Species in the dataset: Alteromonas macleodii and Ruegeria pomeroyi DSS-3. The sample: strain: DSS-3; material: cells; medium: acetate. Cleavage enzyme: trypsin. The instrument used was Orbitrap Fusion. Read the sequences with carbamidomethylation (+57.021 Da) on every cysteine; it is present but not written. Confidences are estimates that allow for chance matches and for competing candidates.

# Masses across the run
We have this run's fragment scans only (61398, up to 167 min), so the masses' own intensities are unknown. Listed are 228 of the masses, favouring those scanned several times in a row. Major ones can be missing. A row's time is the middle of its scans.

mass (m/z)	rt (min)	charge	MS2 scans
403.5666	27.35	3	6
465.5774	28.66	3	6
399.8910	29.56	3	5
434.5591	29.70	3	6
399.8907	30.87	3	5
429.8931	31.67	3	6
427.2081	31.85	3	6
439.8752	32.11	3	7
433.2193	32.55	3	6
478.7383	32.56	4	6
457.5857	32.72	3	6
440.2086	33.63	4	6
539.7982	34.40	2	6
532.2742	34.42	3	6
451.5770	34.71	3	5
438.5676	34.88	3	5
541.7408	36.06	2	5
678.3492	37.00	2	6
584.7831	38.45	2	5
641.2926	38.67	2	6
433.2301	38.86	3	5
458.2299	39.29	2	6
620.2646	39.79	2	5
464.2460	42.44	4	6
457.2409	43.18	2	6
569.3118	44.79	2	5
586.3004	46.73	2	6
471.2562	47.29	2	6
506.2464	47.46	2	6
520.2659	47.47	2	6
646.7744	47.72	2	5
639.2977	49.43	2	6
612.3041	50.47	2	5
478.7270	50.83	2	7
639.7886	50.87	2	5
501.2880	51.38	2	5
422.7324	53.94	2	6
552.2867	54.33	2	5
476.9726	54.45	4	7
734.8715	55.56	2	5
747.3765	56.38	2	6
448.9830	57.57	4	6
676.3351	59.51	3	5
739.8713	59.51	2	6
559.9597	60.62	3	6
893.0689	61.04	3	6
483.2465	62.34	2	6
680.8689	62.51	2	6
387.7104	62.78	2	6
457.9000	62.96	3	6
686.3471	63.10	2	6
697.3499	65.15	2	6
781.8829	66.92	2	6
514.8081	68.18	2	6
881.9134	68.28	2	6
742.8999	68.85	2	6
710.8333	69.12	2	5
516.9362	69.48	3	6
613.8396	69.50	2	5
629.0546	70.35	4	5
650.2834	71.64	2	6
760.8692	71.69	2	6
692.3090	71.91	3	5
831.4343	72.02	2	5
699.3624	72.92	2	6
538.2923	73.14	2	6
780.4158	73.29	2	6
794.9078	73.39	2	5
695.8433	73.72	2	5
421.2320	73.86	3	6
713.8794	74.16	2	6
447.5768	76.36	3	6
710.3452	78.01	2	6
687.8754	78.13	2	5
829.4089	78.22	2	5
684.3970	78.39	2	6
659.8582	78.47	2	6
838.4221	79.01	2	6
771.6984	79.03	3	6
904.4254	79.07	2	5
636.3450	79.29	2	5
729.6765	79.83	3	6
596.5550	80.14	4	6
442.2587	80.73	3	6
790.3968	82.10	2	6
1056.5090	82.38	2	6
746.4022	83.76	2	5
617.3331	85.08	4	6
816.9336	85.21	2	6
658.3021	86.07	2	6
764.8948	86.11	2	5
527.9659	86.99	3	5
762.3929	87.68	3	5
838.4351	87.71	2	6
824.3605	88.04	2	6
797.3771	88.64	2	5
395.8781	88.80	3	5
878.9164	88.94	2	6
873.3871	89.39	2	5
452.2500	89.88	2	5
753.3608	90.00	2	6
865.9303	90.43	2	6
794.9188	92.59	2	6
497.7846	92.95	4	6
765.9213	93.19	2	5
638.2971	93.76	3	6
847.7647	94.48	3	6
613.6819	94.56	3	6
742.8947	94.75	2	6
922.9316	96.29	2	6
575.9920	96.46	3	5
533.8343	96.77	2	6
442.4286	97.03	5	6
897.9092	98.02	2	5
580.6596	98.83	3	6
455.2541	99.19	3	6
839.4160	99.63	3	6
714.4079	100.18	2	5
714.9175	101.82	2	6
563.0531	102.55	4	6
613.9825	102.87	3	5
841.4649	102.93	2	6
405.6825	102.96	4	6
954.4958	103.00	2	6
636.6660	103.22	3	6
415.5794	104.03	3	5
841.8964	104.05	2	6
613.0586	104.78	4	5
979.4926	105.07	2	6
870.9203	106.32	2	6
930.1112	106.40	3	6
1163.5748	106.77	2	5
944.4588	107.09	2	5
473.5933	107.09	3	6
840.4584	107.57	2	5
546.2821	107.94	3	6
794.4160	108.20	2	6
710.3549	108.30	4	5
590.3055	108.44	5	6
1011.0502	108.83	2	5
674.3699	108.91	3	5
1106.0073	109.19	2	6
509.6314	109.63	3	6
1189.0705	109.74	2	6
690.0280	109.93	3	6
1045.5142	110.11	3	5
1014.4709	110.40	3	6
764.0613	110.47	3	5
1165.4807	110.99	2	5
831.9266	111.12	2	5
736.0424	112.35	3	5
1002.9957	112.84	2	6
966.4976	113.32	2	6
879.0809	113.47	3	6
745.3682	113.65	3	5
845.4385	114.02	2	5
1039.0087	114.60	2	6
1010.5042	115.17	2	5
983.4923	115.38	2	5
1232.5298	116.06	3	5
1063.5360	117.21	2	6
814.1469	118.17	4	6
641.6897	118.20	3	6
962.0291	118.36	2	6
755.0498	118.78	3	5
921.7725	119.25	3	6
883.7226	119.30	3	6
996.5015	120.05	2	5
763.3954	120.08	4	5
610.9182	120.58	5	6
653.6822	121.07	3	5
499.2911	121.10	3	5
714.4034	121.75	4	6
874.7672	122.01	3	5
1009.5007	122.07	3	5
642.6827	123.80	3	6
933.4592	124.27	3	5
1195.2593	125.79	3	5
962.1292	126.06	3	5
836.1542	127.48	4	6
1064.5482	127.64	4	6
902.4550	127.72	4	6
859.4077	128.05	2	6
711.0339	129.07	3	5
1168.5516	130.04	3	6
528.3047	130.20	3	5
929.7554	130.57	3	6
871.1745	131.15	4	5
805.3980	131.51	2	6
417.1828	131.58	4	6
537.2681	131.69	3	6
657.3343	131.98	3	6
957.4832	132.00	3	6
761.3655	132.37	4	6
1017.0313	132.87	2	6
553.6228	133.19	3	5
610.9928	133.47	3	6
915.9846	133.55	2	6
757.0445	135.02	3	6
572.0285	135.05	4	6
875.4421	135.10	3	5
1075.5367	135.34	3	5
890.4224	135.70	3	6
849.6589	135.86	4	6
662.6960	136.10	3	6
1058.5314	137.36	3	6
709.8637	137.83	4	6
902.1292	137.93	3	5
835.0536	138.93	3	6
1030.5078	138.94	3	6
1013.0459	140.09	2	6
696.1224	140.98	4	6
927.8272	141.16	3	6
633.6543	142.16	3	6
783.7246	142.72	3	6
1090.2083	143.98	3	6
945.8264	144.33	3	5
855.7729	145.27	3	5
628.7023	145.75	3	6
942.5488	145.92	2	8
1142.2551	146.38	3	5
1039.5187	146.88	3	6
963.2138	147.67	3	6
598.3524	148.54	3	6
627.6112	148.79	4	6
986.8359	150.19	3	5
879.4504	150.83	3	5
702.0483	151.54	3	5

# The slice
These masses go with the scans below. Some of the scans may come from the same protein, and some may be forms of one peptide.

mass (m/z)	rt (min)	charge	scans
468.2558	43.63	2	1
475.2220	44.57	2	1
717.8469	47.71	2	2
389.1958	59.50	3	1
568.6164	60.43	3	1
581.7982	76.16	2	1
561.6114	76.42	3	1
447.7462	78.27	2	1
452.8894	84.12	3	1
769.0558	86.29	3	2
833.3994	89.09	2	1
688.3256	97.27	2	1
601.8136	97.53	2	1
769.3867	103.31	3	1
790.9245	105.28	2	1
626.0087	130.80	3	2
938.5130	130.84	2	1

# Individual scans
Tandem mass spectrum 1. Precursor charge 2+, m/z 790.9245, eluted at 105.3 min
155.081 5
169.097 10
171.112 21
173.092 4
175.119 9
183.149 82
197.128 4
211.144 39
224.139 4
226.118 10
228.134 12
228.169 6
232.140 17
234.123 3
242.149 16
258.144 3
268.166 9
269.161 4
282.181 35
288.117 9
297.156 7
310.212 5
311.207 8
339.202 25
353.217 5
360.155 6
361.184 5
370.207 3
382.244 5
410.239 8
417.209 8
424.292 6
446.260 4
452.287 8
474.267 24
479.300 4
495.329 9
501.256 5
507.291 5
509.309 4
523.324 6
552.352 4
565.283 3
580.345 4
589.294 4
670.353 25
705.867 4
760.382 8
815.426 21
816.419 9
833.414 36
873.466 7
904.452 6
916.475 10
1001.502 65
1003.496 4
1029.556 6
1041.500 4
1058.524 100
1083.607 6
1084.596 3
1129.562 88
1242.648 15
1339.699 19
Peptide call: GLAPIAGPAPFDIEGR
Reliability: firm, 99%
Source protein: FAS1-like dehydratase domain-containing protein (SPO1598, Q5LT16)
Matched peaks: 155.081 (int GP), 169.097 (int AP), 171.112 (b2), 175.119 (y1), 183.149 (int PI-CO), 211.144 (int PI), 224.139 (b3-H2O), 226.118 (int AGP), 232.140 (y2), 242.149 (b3), 282.181 (int LAP), 297.156 (int AGPA), 311.207 (a4), 339.202 (b4), 353.217 (int APIA), 360.155 (int PFD), 361.184 (y3), 424.292 (a5), 452.287 (b5), 474.267 (y4), 495.329 (a6), 501.256 (y9++), 507.291 (int PIAGPA), 523.324 (b6), 552.352 (a7), 565.283 (y11++), 580.345 (b7), 589.294 (y5), 670.353 (y13++), 705.867 (y14++), 833.414 (y7), 904.452 (y8), 1001.502 (y9), 1041.500 (y10-NH3), 1058.524 (y10), 1129.562 (y11), 1242.648 (y12), 1339.699 (y13)
Further peaks fit a co-eluting peptide: LNVGDGLSDGVTTGPLINAEAVEK/3 at m/z 790.41, with 228.134 (b2), 446.260 (y4), 760.382 (y7), 873.466 (y8), 1083.607 (y10)

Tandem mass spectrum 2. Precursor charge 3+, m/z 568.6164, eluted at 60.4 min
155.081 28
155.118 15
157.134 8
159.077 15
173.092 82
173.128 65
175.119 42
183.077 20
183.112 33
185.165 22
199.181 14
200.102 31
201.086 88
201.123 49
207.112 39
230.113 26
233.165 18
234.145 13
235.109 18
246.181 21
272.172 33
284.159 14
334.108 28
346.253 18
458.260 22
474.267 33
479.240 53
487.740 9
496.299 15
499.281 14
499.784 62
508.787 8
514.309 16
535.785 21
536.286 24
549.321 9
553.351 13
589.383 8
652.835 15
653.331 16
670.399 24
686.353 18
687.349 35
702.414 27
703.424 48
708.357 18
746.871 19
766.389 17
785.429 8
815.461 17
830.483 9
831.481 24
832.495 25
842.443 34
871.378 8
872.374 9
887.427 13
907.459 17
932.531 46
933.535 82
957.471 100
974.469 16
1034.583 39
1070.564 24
Peptide call: no peptide assigned

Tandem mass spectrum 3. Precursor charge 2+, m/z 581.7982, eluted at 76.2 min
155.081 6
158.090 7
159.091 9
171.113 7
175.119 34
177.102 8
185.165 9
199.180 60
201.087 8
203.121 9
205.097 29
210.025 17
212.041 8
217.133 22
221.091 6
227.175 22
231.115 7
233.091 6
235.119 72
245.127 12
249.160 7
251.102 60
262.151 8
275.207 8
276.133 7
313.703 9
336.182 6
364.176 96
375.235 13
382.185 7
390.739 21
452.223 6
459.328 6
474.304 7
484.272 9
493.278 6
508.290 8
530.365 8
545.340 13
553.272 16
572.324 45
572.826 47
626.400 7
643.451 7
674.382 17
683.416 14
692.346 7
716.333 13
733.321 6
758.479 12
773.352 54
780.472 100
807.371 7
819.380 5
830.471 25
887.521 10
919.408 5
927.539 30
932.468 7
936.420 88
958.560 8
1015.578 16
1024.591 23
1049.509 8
Peptide call: LLYGYTNYR
Reliability: firm, 99%
Source protein: Autoinducer-binding transcriptional regulator, LuxR family (SPO1974, Q5LRZ6)
Matched peaks: 158.090 (y1-NH3), 175.119 (y1), 199.180 (a2), 227.175 (b2), 452.223 (y3), 553.272 (y4), 716.333 (y5), 773.352 (y6), 936.420 (y7), 1049.509 (y8)

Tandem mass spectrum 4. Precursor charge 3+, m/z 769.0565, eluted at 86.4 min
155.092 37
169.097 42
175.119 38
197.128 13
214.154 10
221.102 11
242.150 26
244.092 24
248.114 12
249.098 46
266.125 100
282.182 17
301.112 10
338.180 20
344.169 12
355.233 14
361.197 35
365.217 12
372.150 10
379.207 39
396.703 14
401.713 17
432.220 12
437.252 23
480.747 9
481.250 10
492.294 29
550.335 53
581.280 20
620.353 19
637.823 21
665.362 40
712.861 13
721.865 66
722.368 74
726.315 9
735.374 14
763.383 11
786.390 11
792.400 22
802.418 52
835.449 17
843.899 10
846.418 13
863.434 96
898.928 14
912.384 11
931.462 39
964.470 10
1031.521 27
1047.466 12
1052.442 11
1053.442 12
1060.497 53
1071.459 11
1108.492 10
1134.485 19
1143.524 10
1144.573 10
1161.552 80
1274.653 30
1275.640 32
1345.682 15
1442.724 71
Peptide call: HQLLQDGAPALTEEHDIVYR
Reliability: firm, 99%
Source protein: FAS1-like dehydratase domain-containing protein (SPO1598, Q5LT16)
Matched peaks: 169.097 (int AP), 175.119 (y1), 214.154 (int QL-CO), 242.150 (int QL), 244.092 (int QD), 248.114 (b2-H2O), 249.098 (b2-NH3), 266.125 (b2), 282.182 (int PAL), 301.112 (int QDG), 338.180 (y2), 355.233 (int QLL), 361.197 (b3-H2O), 372.150 (int QDGA), 379.207 (b3), 396.703 (b7++), 401.713 (y6++), 432.220 (b8++), 437.252 (y3), 480.747 (b9++), 481.250 (b9++ 13C), 492.294 (b4), 550.335 (y4), 581.280 (y9++), 620.353 (b5), 637.823 (y10++), 665.362 (y5), 712.861 (y12-H2O++), 721.865 (y12++), 722.368 (y12++ 13C), 735.374 (b6), 763.383 (precursor-NH3+++), 792.400 (b7), 802.418 (y6), 846.418 (b8-NH3), 863.434 (b8), 898.928 (y16-NH3++), 931.462 (y7), 1031.521 (b10), 1060.497 (y8), 1143.524 (y9-H2O), 1161.552 (y9), 1274.653 (y10), 1345.682 (y11), 1442.724 (y12)

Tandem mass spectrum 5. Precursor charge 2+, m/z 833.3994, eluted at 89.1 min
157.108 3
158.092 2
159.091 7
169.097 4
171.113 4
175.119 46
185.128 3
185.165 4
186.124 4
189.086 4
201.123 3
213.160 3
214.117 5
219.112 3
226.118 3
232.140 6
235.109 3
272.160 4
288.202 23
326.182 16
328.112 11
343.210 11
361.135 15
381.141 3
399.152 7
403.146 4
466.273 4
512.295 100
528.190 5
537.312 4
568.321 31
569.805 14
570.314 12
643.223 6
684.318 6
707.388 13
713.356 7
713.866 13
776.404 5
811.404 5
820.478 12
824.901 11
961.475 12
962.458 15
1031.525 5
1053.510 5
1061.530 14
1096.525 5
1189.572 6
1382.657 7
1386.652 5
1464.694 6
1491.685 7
Peptide call: [-17.0265]-QESAEDWLRPQPAR
Reliability: firm, 99%
Source protein: FAS1-like dehydratase domain-containing protein (SPO1598, Q5LT16)
Matched peaks: 157.108 (y1-H2O), 158.092 (y1-NH3), 159.091 (imm W), 169.097 (int PA), 175.119 (y1), 226.118 (int PQ), 326.182 (y3-NH3), 328.112 (b3), 343.210 (y3), 381.141 (b4-H2O), 399.152 (b4), 403.146 (int SAED), 512.295 (y8++), 528.190 (b5), 568.321 (y5), 569.805 (y9++), 643.223 (b6), 707.388 (y6-NH3), 713.356 (y12++), 820.478 (y7-NH3), 824.901 (precursor-NH3++), 1491.685 (b13)

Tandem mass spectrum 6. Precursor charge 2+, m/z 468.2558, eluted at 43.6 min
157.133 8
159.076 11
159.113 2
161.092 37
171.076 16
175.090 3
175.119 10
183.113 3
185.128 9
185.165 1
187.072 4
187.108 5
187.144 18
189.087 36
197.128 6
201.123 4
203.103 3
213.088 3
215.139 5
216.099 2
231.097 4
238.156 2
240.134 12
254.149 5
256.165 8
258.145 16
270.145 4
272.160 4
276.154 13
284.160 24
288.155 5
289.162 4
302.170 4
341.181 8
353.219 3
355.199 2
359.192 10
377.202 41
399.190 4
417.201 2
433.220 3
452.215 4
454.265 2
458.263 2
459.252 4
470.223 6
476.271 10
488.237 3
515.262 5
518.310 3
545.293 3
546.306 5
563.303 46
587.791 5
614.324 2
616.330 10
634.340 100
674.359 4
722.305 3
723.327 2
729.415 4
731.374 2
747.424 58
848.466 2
Peptide call: STIASVTEK
Reliability: firm, 99%
Source protein: FAS1-like dehydratase domain-containing protein (SPO1598, Q5LT16)
Matched peaks: 157.133 (int IA-CO), 159.076 (int AS), 159.113 (int SV-CO), 161.092 (a2), 171.076 (b2-H2O), 183.113 (int VT-H2O), 185.128 (int IA), 187.108 (int SV), 187.144 (int TI-CO), 189.087 (b2), 197.128 (int TI-H2O), 201.123 (int VT), 203.103 (int TE-CO), 213.088 (int TE-H2O), 215.139 (int TI), 231.097 (int TE), 254.149 (int IAS-H2O), 258.145 (y2-H2O), 270.145 (int SVT-H2O), 272.160 (int IAS), 276.154 (y2), 284.160 (b3-H2O), 288.155 (int SVT), 302.170 (b3), 355.199 (b4-H2O), 359.192 (y3-H2O), 377.202 (y3), 458.263 (y4-H2O), 459.252 (precursor-H2O++), 476.271 (y4), 545.293 (y5-H2O), 563.303 (y5), 616.330 (y6-H2O), 634.340 (y6), 729.415 (y7-H2O), 747.424 (y7), 848.466 (y8)

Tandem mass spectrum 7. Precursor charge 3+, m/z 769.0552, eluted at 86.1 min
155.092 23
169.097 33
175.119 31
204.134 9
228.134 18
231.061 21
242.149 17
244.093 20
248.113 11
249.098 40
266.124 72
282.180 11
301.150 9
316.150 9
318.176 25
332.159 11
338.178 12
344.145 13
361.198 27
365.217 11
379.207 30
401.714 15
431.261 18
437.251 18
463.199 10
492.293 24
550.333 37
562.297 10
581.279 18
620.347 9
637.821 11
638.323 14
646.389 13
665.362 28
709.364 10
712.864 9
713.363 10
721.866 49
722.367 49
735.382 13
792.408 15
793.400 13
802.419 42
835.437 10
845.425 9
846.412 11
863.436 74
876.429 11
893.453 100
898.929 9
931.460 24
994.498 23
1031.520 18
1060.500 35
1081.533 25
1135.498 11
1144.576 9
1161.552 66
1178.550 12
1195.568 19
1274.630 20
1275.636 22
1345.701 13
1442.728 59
Same precursor as scan 4 and at about the same time. The peaks in common include that scan's y7, y8, y9, y9++, y10, y10++, y12 and y12++.
Peptide call: HQLLQDGAPALTEEHDIVYR
Reliability: firm, 99%
Source protein: FAS1-like dehydratase domain-containing protein (SPO1598, Q5LT16)
Matched peaks: 169.097 (int AP), 175.119 (y1), 242.149 (int QL), 244.093 (int QD), 248.113 (b2-H2O), 249.098 (b2-NH3), 266.124 (b2), 282.180 (int PAL), 338.178 (y2), 361.198 (b3-H2O), 379.207 (b3), 401.714 (y6++), 437.251 (y3), 492.293 (b4), 550.333 (y4), 581.279 (y9++), 620.347 (b5), 637.821 (y10++), 638.323 (y10++ 13C), 665.362 (y5), 712.864 (y12-H2O++), 713.363 (y12-H2O++ 13C), 721.866 (y12++), 722.367 (y12++ 13C), 735.382 (b6), 792.408 (b7), 802.419 (y6), 835.437 (a8), 845.425 (b8-H2O), 846.412 (b8-NH3), 863.436 (b8), 898.929 (y16-NH3++), 931.460 (y7), 1031.520 (b10), 1060.500 (y8), 1161.552 (y9), 1274.630 (y10), 1275.636 (y10 13C), 1442.728 (y12)
Further peaks fit a co-eluting peptide: DDINSTPSFMINGK/2 at m/z 769.86, with 204.134 (y2), 231.061 (b2), 318.176 (y3), 344.145 (b3), 431.261 (y4), 562.297 (y5), 709.364 (y6), 893.453 (y8), 994.498 (y9), 1081.533 (y10), 1195.568 (y11)

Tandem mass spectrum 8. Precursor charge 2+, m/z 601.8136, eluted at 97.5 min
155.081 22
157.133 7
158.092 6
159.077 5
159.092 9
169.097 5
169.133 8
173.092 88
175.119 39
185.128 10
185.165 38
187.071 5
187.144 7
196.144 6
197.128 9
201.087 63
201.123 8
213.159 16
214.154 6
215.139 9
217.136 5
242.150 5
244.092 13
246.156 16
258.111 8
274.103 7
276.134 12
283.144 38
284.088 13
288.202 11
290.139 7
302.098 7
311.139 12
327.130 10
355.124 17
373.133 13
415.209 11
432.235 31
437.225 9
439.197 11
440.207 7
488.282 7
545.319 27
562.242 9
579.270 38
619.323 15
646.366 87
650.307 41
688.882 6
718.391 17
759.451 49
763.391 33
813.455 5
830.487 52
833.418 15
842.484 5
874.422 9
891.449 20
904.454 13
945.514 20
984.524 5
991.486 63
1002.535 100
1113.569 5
Peptide call: AEGDALTLWAR
Reliability: firm, 99%
Source protein: FAS1-like dehydratase domain-containing protein (SPO1598, Q5LT16)
Matched peaks: 157.133 (int AL-CO), 158.092 (y1-NH3), 159.077 (int EG-CO), 159.092 (imm W), 173.092 (a2), 175.119 (y1), 185.128 (int AL), 187.071 (int EG), 187.144 (int LT-CO), 197.128 (int LT-H2O), 201.087 (b2), 215.139 (int LT), 244.092 (int GDA), 246.156 (y2), 258.111 (b3), 284.088 (int EGD-H2O), 302.098 (int EGD), 355.124 (b4-H2O), 373.133 (b4), 415.209 (y3-NH3), 432.235 (y3), 545.319 (y4), 646.366 (y5), 759.451 (y6), 813.455 (y7-NH3), 830.487 (y7), 945.514 (y8), 984.524 (y9-H2O), 1002.535 (y9), 1113.569 (y10-H2O)

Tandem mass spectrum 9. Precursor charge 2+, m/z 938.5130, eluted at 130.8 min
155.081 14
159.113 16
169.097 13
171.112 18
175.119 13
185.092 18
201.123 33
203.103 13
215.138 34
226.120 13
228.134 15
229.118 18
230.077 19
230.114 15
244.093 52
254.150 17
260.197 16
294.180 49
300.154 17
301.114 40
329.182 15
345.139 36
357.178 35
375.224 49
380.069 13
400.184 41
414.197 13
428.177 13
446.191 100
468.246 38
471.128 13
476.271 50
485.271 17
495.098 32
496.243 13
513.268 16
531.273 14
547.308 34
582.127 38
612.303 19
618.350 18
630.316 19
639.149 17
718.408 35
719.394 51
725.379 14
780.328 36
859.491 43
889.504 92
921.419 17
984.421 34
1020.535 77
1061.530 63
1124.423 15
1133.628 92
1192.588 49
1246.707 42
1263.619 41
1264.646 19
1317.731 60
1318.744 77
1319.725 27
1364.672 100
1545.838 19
Peptide call: TTQDIAILMGLTAATVEK
Reliability: good, 90%
Source protein: Autoinducer-binding transcriptional regulator, LuxR family (SPO1974, Q5LRZ6)
Matched peaks: 185.092 (b2-H2O), 203.103 (b2), 300.154 (int DIA), 345.139 (int TQD), 357.178 (int QDI), 375.224 (y3), 428.177 (b4-H2O), 446.191 (b4), 476.271 (y4), 547.308 (y5), 612.303 (b6-H2O), 618.350 (y6), 630.316 (b6), 719.394 (y7), 725.379 (b7-H2O), 889.504 (y9), 1020.535 (y10), 1133.628 (y11), 1246.707 (y12), 1317.731 (y13), 1318.744 (y13 13C), 1545.838 (y15)
Further peaks fit a co-eluting peptide: VADNITAMSDGNLTVDLK/2 at m/z 938.97, with 171.112 (b2), 260.197 (y2), 400.184 (b4), 513.268 (b5), 859.491 (y8), 1192.588 (y11), 1263.619 (y12), 1364.672 (y13)

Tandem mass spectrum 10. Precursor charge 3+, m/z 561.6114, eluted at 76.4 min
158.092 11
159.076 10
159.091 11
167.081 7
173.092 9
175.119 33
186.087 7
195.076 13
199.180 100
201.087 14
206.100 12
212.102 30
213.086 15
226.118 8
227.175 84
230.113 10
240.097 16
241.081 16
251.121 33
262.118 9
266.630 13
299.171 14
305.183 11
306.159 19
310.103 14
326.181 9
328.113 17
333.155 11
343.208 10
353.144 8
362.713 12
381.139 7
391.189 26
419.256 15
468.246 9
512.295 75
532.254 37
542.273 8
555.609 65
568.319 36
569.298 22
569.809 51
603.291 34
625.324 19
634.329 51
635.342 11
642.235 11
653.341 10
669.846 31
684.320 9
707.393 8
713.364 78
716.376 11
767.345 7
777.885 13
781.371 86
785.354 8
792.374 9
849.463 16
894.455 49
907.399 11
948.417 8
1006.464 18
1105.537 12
Against scan 5, the neutral mass is about 17.03 Da heavier. Shared peaks include scan 5's y1, y3, y5, y8++, y9++ and y12++.
Peptide call: QESAEDWLRPQPAR
Reliability: firm, 99%
Source protein: FAS1-like dehydratase domain-containing protein (SPO1598, Q5LT16)
Matched peaks: 158.092 (y1-NH3), 159.091 (imm W), 173.092 (int AE-CO), 175.119 (y1), 201.087 (int AE), 226.118 (int PQ), 230.113 (a2), 240.097 (b2-H2O), 241.081 (b2-NH3), 326.181 (y3-NH3), 328.113 (b3-NH3), 343.208 (y3), 362.713 (y6++), 419.256 (y7++), 512.295 (y8++), 555.609 (precursor-H2O+++), 568.319 (y5), 569.809 (y9++), 625.324 (y10-H2O++), 634.329 (y10++), 642.235 (b6-H2O), 669.846 (y11++), 707.393 (y6-NH3), 713.364 (y12++), 777.885 (y13++)
Further peaks fit a co-eluting peptide: GTHFVSSSYIAPEMR/3 at m/z 561.27, with 159.076 (b2), 306.159 (y2), 532.254 (y4), 542.273 (b5), 603.291 (y5), 716.376 (y6)

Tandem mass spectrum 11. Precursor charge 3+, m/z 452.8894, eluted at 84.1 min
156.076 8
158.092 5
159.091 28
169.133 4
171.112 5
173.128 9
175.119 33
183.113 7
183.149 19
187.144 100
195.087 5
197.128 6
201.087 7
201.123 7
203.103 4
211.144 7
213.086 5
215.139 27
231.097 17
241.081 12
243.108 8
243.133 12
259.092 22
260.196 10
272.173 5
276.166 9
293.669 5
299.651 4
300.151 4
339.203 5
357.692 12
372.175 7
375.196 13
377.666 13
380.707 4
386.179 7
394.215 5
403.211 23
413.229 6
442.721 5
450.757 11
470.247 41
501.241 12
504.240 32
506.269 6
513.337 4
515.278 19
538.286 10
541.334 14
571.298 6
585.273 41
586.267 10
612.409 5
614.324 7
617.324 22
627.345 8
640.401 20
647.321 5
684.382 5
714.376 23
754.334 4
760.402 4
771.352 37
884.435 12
Peptide call: TLEELWDGHTR
Reliability: firm, 99%
Source protein: Autoinducer-binding transcriptional regulator, LuxR family (SPO1974, Q5LRZ6)
Matched peaks: 158.092 (y1-NH3), 159.091 (imm W), 175.119 (y1), 187.144 (a2), 195.087 (int GH), 197.128 (b2-H2O), 215.139 (b2), 231.097 (int EE-CO), 241.081 (int EE-H2O), 243.133 (int LE), 259.092 (int EE), 276.166 (y2), 372.175 (int LEE), 377.666 (y6-NH3++), 386.179 (y6++), 413.229 (y3), 442.721 (y7++), 470.247 (y4), 585.273 (y5), 771.352 (y6), 884.435 (y7)
Further peaks fit a co-eluting peptide: KLGLEVPLEAER/3 at m/z 451.93, with 375.196 (y3), 504.240 (y4), 541.334 (b5), 617.324 (y5), 640.401 (b6), 714.376 (y6)

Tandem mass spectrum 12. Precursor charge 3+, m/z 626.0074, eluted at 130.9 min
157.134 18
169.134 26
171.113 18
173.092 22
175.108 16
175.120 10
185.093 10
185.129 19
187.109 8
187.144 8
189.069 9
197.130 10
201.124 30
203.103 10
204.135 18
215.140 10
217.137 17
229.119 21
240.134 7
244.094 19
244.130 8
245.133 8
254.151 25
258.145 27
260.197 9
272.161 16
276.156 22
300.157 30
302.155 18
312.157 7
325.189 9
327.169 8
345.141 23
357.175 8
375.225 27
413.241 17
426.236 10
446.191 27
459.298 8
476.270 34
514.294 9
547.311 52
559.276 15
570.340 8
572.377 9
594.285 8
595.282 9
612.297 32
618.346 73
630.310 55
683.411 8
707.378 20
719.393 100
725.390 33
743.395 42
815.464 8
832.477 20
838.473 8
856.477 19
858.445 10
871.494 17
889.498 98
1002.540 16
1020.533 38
The same neutral mass as scan 9, in a different charge state and at about the same time. Recurring here: that scan's b6, y3, y4, y5, y6, y7, y9 and y10.
Peptide call: TTQDIAILMGLTAATVEK
Reliability: firm, 99%
Source protein: Autoinducer-binding transcriptional regulator, LuxR family (SPO1974, Q5LRZ6)
Matched peaks: 157.134 (int IA-CO), 171.113 (int GL), 173.092 (int TA), 175.108 (a2), 185.093 (b2-H2O), 185.129 (int IA), 187.144 (int LT-CO), 189.069 (int MG), 197.130 (int LT-H2O), 201.124 (int TV), 203.103 (b2), 215.140 (int LT), 217.137 (int LM-CO), 229.119 (int DI), 244.094 (int QD), 244.130 (int TAA), 245.133 (int LM), 254.151 (int GLT-H2O), 258.145 (y2-H2O), 272.161 (int GLT), 276.156 (y2), 300.157 (int DIA), 302.155 (int LMG), 345.141 (int TQD), 357.175 (int QDI), 375.225 (y3), 413.241 (int DIAI), 446.191 (b4), 476.270 (y4), 547.311 (y5), 559.276 (b5), 612.297 (b6-H2O), 618.346 (y6), 630.310 (b6), 719.393 (y7), 725.390 (b7-H2O), 743.395 (b7), 832.477 (y8), 838.473 (b8-H2O), 856.477 (b8), 871.494 (y9-H2O), 889.498 (y9), 1002.540 (y10-H2O), 1020.533 (y10)

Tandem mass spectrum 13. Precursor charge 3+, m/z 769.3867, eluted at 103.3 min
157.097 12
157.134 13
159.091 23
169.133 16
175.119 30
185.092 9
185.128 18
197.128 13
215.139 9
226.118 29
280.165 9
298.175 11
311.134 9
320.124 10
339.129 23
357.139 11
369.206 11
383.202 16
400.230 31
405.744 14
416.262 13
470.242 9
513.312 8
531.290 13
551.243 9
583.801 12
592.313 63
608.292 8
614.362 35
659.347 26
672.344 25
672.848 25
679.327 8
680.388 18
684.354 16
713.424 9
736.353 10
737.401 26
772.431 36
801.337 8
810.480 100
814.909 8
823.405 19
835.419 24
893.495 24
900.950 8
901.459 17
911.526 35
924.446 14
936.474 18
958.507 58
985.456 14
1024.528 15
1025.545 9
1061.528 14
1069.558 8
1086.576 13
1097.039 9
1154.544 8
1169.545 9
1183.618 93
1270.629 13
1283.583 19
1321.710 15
Peptide call: unidentified

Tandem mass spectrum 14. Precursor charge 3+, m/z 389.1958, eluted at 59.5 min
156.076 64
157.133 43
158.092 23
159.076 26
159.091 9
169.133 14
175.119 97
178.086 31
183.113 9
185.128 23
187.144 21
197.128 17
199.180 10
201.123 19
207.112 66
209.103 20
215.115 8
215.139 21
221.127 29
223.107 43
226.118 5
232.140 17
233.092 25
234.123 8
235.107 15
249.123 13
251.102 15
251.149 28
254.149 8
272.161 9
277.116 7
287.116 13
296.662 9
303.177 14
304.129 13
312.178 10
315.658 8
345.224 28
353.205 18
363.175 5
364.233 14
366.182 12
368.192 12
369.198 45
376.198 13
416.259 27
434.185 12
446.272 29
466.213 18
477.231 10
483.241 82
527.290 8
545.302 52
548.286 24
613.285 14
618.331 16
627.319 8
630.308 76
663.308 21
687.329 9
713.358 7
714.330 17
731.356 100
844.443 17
Peptide call: YSALTFNGHR
Reliability: firm, 99%
Source protein: FAS1-like dehydratase domain-containing protein (SPO1598, Q5LT16)
Matched peaks: 157.133 (int AL-CO), 158.092 (y1-NH3), 159.076 (int SA), 175.119 (y1), 185.128 (int AL), 187.144 (int LT-CO), 197.128 (int LT-H2O), 215.139 (int LT), 221.127 (int TF-CO), 223.107 (a2), 233.092 (b2-H2O), 249.123 (int TF), 251.102 (b2), 254.149 (int SAL-H2O), 272.161 (int SAL), 304.129 (b3-H2O), 312.178 (y2), 315.658 (y5++), 366.182 (y6++), 369.198 (y3), 466.213 (y4-NH3), 483.241 (y4), 613.285 (y5-NH3), 630.308 (y5), 714.330 (y6-NH3), 731.356 (y6), 844.443 (y7)

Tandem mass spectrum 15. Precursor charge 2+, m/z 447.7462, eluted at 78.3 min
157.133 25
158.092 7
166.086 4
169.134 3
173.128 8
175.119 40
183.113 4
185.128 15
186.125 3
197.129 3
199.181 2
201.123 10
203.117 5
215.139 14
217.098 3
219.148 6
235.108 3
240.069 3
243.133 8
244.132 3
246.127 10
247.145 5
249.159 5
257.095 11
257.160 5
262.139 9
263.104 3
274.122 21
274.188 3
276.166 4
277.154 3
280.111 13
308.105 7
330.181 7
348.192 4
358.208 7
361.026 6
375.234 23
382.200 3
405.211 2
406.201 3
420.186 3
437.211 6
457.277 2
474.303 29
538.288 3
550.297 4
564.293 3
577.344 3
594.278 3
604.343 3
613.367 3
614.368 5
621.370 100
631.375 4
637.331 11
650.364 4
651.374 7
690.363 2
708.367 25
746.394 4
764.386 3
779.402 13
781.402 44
Peptide call: LCFVTVR
Reliability: firm, 99%
Source protein: FAS1-like dehydratase domain-containing protein (SPO1598, Q5LT16)
Matched peaks: 158.092 (y1-NH3), 173.128 (int VT-CO), 175.119 (y1), 183.113 (int VT-H2O), 201.123 (int VT), 219.148 (int FV-CO), 246.127 (a2), 247.145 (int FV), 257.160 (y2-NH3), 274.122 (b2), 274.188 (y2), 280.111 (int CF-CO), 308.105 (int CF), 330.181 (int FVT-H2O), 348.192 (int FVT), 358.208 (y3-NH3), 375.234 (y3), 382.200 (y6-H2O++), 457.277 (y4-NH3), 474.303 (y4), 604.343 (y5-NH3), 621.370 (y5), 781.402 (y6)

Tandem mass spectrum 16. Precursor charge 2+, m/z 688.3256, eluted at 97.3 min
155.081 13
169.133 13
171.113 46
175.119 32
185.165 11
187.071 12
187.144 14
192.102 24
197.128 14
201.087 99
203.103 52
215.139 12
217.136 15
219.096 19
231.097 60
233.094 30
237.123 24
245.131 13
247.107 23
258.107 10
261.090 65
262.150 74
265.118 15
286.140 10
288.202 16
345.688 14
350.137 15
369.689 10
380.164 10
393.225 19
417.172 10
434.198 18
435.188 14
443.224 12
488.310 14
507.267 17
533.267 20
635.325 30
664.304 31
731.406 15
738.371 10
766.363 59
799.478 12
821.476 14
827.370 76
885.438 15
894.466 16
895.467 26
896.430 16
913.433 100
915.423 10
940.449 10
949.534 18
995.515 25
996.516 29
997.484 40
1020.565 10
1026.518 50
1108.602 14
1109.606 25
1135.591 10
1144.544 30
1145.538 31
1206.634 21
Peptide call: AALHNQMFIMEA
Reliability: good, 95%
Source protein: Autoinducer-binding transcriptional regulator, LuxR family (SPO1974, Q5LRZ6)
Matched peaks: 201.087 (y2-H2O), 219.096 (y2), 350.137 (y3), 380.164 (int HNQ), 393.225 (b4), 507.267 (b5), 635.325 (b6), 738.371 (a7), 766.363 (b7), 885.438 (a8), 913.433 (b8), 1026.518 (b9)
Further peaks fit a co-eluting peptide: TEFGIYMVGDSR/2 at m/z 687.82, with 175.119 (y1), 231.097 (b2), 262.150 (y2), 434.198 (y4), 435.188 (b4), 533.267 (y5), 664.304 (y6), 827.370 (y7), 940.449 (y8), 1144.544 (y10)

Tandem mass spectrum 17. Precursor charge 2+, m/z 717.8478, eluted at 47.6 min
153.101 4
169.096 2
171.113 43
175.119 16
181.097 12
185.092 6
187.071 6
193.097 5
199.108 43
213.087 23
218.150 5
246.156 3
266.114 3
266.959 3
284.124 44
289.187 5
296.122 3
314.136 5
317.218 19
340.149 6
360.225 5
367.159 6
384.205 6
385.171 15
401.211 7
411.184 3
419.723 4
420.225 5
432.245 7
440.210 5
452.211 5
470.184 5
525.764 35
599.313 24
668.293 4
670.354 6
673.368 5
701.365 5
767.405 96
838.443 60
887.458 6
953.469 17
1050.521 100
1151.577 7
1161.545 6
Peptide call: ADPTPDAPAPTPER
Reliability: firm, 99%
Source protein: FAS1-like dehydratase domain-containing protein (SPO1598, Q5LT16)
Matched peaks: 169.096 (int AP), 175.119 (y1), 181.097 (int PT-H2O), 185.092 (int DP-CO), 187.071 (b2), 199.108 (int PT), 213.087 (int DP), 266.114 (b3-H2O), 284.124 (b3), 296.122 (int DPT-H2O), 314.136 (int DPT), 367.159 (b4-H2O), 384.205 (y7++), 385.171 (b4), 401.211 (y3), 419.723 (y8++), 452.211 (int PDAPA), 525.764 (y10++), 599.313 (y5), 668.293 (b7), 670.354 (y6), 767.405 (y7), 838.443 (y8), 953.469 (y9), 1050.521 (y10), 1151.577 (y11)
Further peaks fit a co-eluting peptide: LGDDM[+15.9949]DVNAGAAAAK/2 at m/z 717.83, with 171.113 (b2), 218.150 (y2), 289.187 (y3), 360.225 (y4), 673.368 (y8), 887.458 (y10)

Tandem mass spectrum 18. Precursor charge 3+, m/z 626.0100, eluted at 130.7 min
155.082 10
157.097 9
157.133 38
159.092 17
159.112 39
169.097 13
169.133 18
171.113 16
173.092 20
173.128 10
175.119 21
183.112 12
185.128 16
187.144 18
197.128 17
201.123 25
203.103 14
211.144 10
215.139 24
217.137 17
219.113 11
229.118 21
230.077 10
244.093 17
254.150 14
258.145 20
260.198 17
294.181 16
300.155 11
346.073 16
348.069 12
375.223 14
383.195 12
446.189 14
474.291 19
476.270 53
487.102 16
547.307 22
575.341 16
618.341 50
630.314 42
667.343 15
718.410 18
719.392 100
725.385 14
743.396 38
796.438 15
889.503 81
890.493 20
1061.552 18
The same neutral mass as scan 9, in a different charge state and at about the same time. Shared peaks include scan 9's b4, b6, y3, y4, y5, y6, y7 and y9.
Peptide call: TTQDIAILMGLTAATVEK
Reliability: firm, 99%
Source protein: Autoinducer-binding transcriptional regulator, LuxR family (SPO1974, Q5LRZ6)
Matched peaks: 155.082 (int TA-H2O), 157.133 (int IA-CO), 171.113 (int GL), 173.092 (int TA), 173.128 (int TV-CO), 183.112 (int TV-H2O), 185.128 (int IA), 187.144 (int LT-CO), 197.128 (int LT-H2O), 201.123 (int TV), 203.103 (b2), 215.139 (int LT), 229.118 (int DI), 244.093 (int QD), 258.145 (y2-H2O), 300.155 (int DIA), 375.223 (y3), 446.189 (b4), 476.270 (y4), 547.307 (y5), 618.341 (y6), 630.314 (b6), 719.392 (y7), 725.385 (b7-H2O), 743.396 (b7), 889.503 (y9)

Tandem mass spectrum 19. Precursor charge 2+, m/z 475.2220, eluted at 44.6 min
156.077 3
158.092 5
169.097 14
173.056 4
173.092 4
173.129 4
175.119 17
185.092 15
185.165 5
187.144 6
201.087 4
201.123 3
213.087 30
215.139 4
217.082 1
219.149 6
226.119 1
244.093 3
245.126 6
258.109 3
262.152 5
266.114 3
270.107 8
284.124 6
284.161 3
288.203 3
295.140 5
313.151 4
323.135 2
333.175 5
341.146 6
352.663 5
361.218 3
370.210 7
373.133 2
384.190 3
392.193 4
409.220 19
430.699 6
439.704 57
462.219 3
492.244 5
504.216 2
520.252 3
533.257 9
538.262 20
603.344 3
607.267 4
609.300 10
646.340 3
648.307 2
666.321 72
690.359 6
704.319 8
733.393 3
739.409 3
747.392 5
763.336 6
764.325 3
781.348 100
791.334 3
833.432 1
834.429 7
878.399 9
Peptide call: APDGAEFSR
Reliability: firm, 99%
Source protein: FAS1-like dehydratase domain-containing protein (SPO1598, Q5LT16)
Matched peaks: 158.092 (y1-NH3), 169.097 (b2), 173.056 (int DG), 173.092 (int AE-CO), 175.119 (y1), 185.092 (int PD-CO), 201.087 (int AE), 213.087 (int PD), 244.093 (int DGA), 245.126 (y2-NH3), 258.109 (int GAE), 262.152 (y2), 266.114 (b3-H2O), 270.107 (int PDG), 284.124 (b3), 313.151 (a4), 323.135 (b4-H2O), 341.146 (b4), 373.133 (int DGAE), 392.193 (y3-NH3), 409.220 (y3), 430.699 (y8-H2O++), 439.704 (y8++), 520.252 (y4-H2O), 538.262 (y4), 609.300 (y5), 648.307 (y6-H2O), 666.321 (y6), 763.336 (y7-H2O), 764.325 (y7-NH3), 781.348 (y7), 878.399 (y8)

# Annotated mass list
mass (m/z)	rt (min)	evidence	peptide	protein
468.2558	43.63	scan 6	STIASVTEK	FAS1-like dehydratase domain-containing protein (Q5LT16)
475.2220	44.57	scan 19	APDGAEFSR	FAS1-like dehydratase domain-containing protein (Q5LT16)
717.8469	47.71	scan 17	ADPTPDAPAPTPER	FAS1-like dehydratase domain-containing protein (Q5LT16)
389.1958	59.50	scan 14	YSALTFNGHR	FAS1-like dehydratase domain-containing protein (Q5LT16)
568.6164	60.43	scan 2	unknown	-
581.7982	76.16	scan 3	LLYGYTNYR	Autoinducer-binding transcriptional regulator, LuxR family (Q5LRZ6)
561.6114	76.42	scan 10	QESAEDWLRPQPAR	FAS1-like dehydratase domain-containing protein (Q5LT16)
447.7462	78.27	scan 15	LCFVTVR	FAS1-like dehydratase domain-containing protein (Q5LT16)
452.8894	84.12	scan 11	TLEELWDGHTR	Autoinducer-binding transcriptional regulator, LuxR family (Q5LRZ6)
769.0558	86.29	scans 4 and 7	HQLLQDGAPALTEEHDIVYR	FAS1-like dehydratase domain-containing protein (Q5LT16)
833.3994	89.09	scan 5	[-17.0265]-QESAEDWLRPQPAR	FAS1-like dehydratase domain-containing protein (Q5LT16)
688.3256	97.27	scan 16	AALHNQMFIMEA	Autoinducer-binding transcriptional regulator, LuxR family (Q5LRZ6)
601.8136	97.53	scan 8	AEGDALTLWAR	FAS1-like dehydratase domain-containing protein (Q5LT16)
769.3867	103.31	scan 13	unknown	-
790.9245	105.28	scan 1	GLAPIAGPAPFDIEGR	FAS1-like dehydratase domain-containing protein (Q5LT16)
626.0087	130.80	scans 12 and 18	TTQDIAILMGLTAATVEK	Autoinducer-binding transcriptional regulator, LuxR family (Q5LRZ6)
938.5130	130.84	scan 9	TTQDIAILMGLTAATVEK	Autoinducer-binding transcriptional regulator, LuxR family (Q5LRZ6)

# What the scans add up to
- Scans 1, 4, 5, 6, 7, 8, 10, 14, 15, 17 and 19: 9 peptides of FAS1-like dehydratase domain-containing protein (SPO1598, Q5LT16). These scans cover residues 13-26, 105-113, 120-169, 181-190 and 237-263 of its 277 residues.
- Scans 3, 9, 11, 12, 16 and 18: 4 peptides of Autoinducer-binding transcriptional regulator, LuxR family (SPO1974, Q5LRZ6). These scans cover residues 13-23, 33-41, 200-217 and 238-249 of its 249 residues.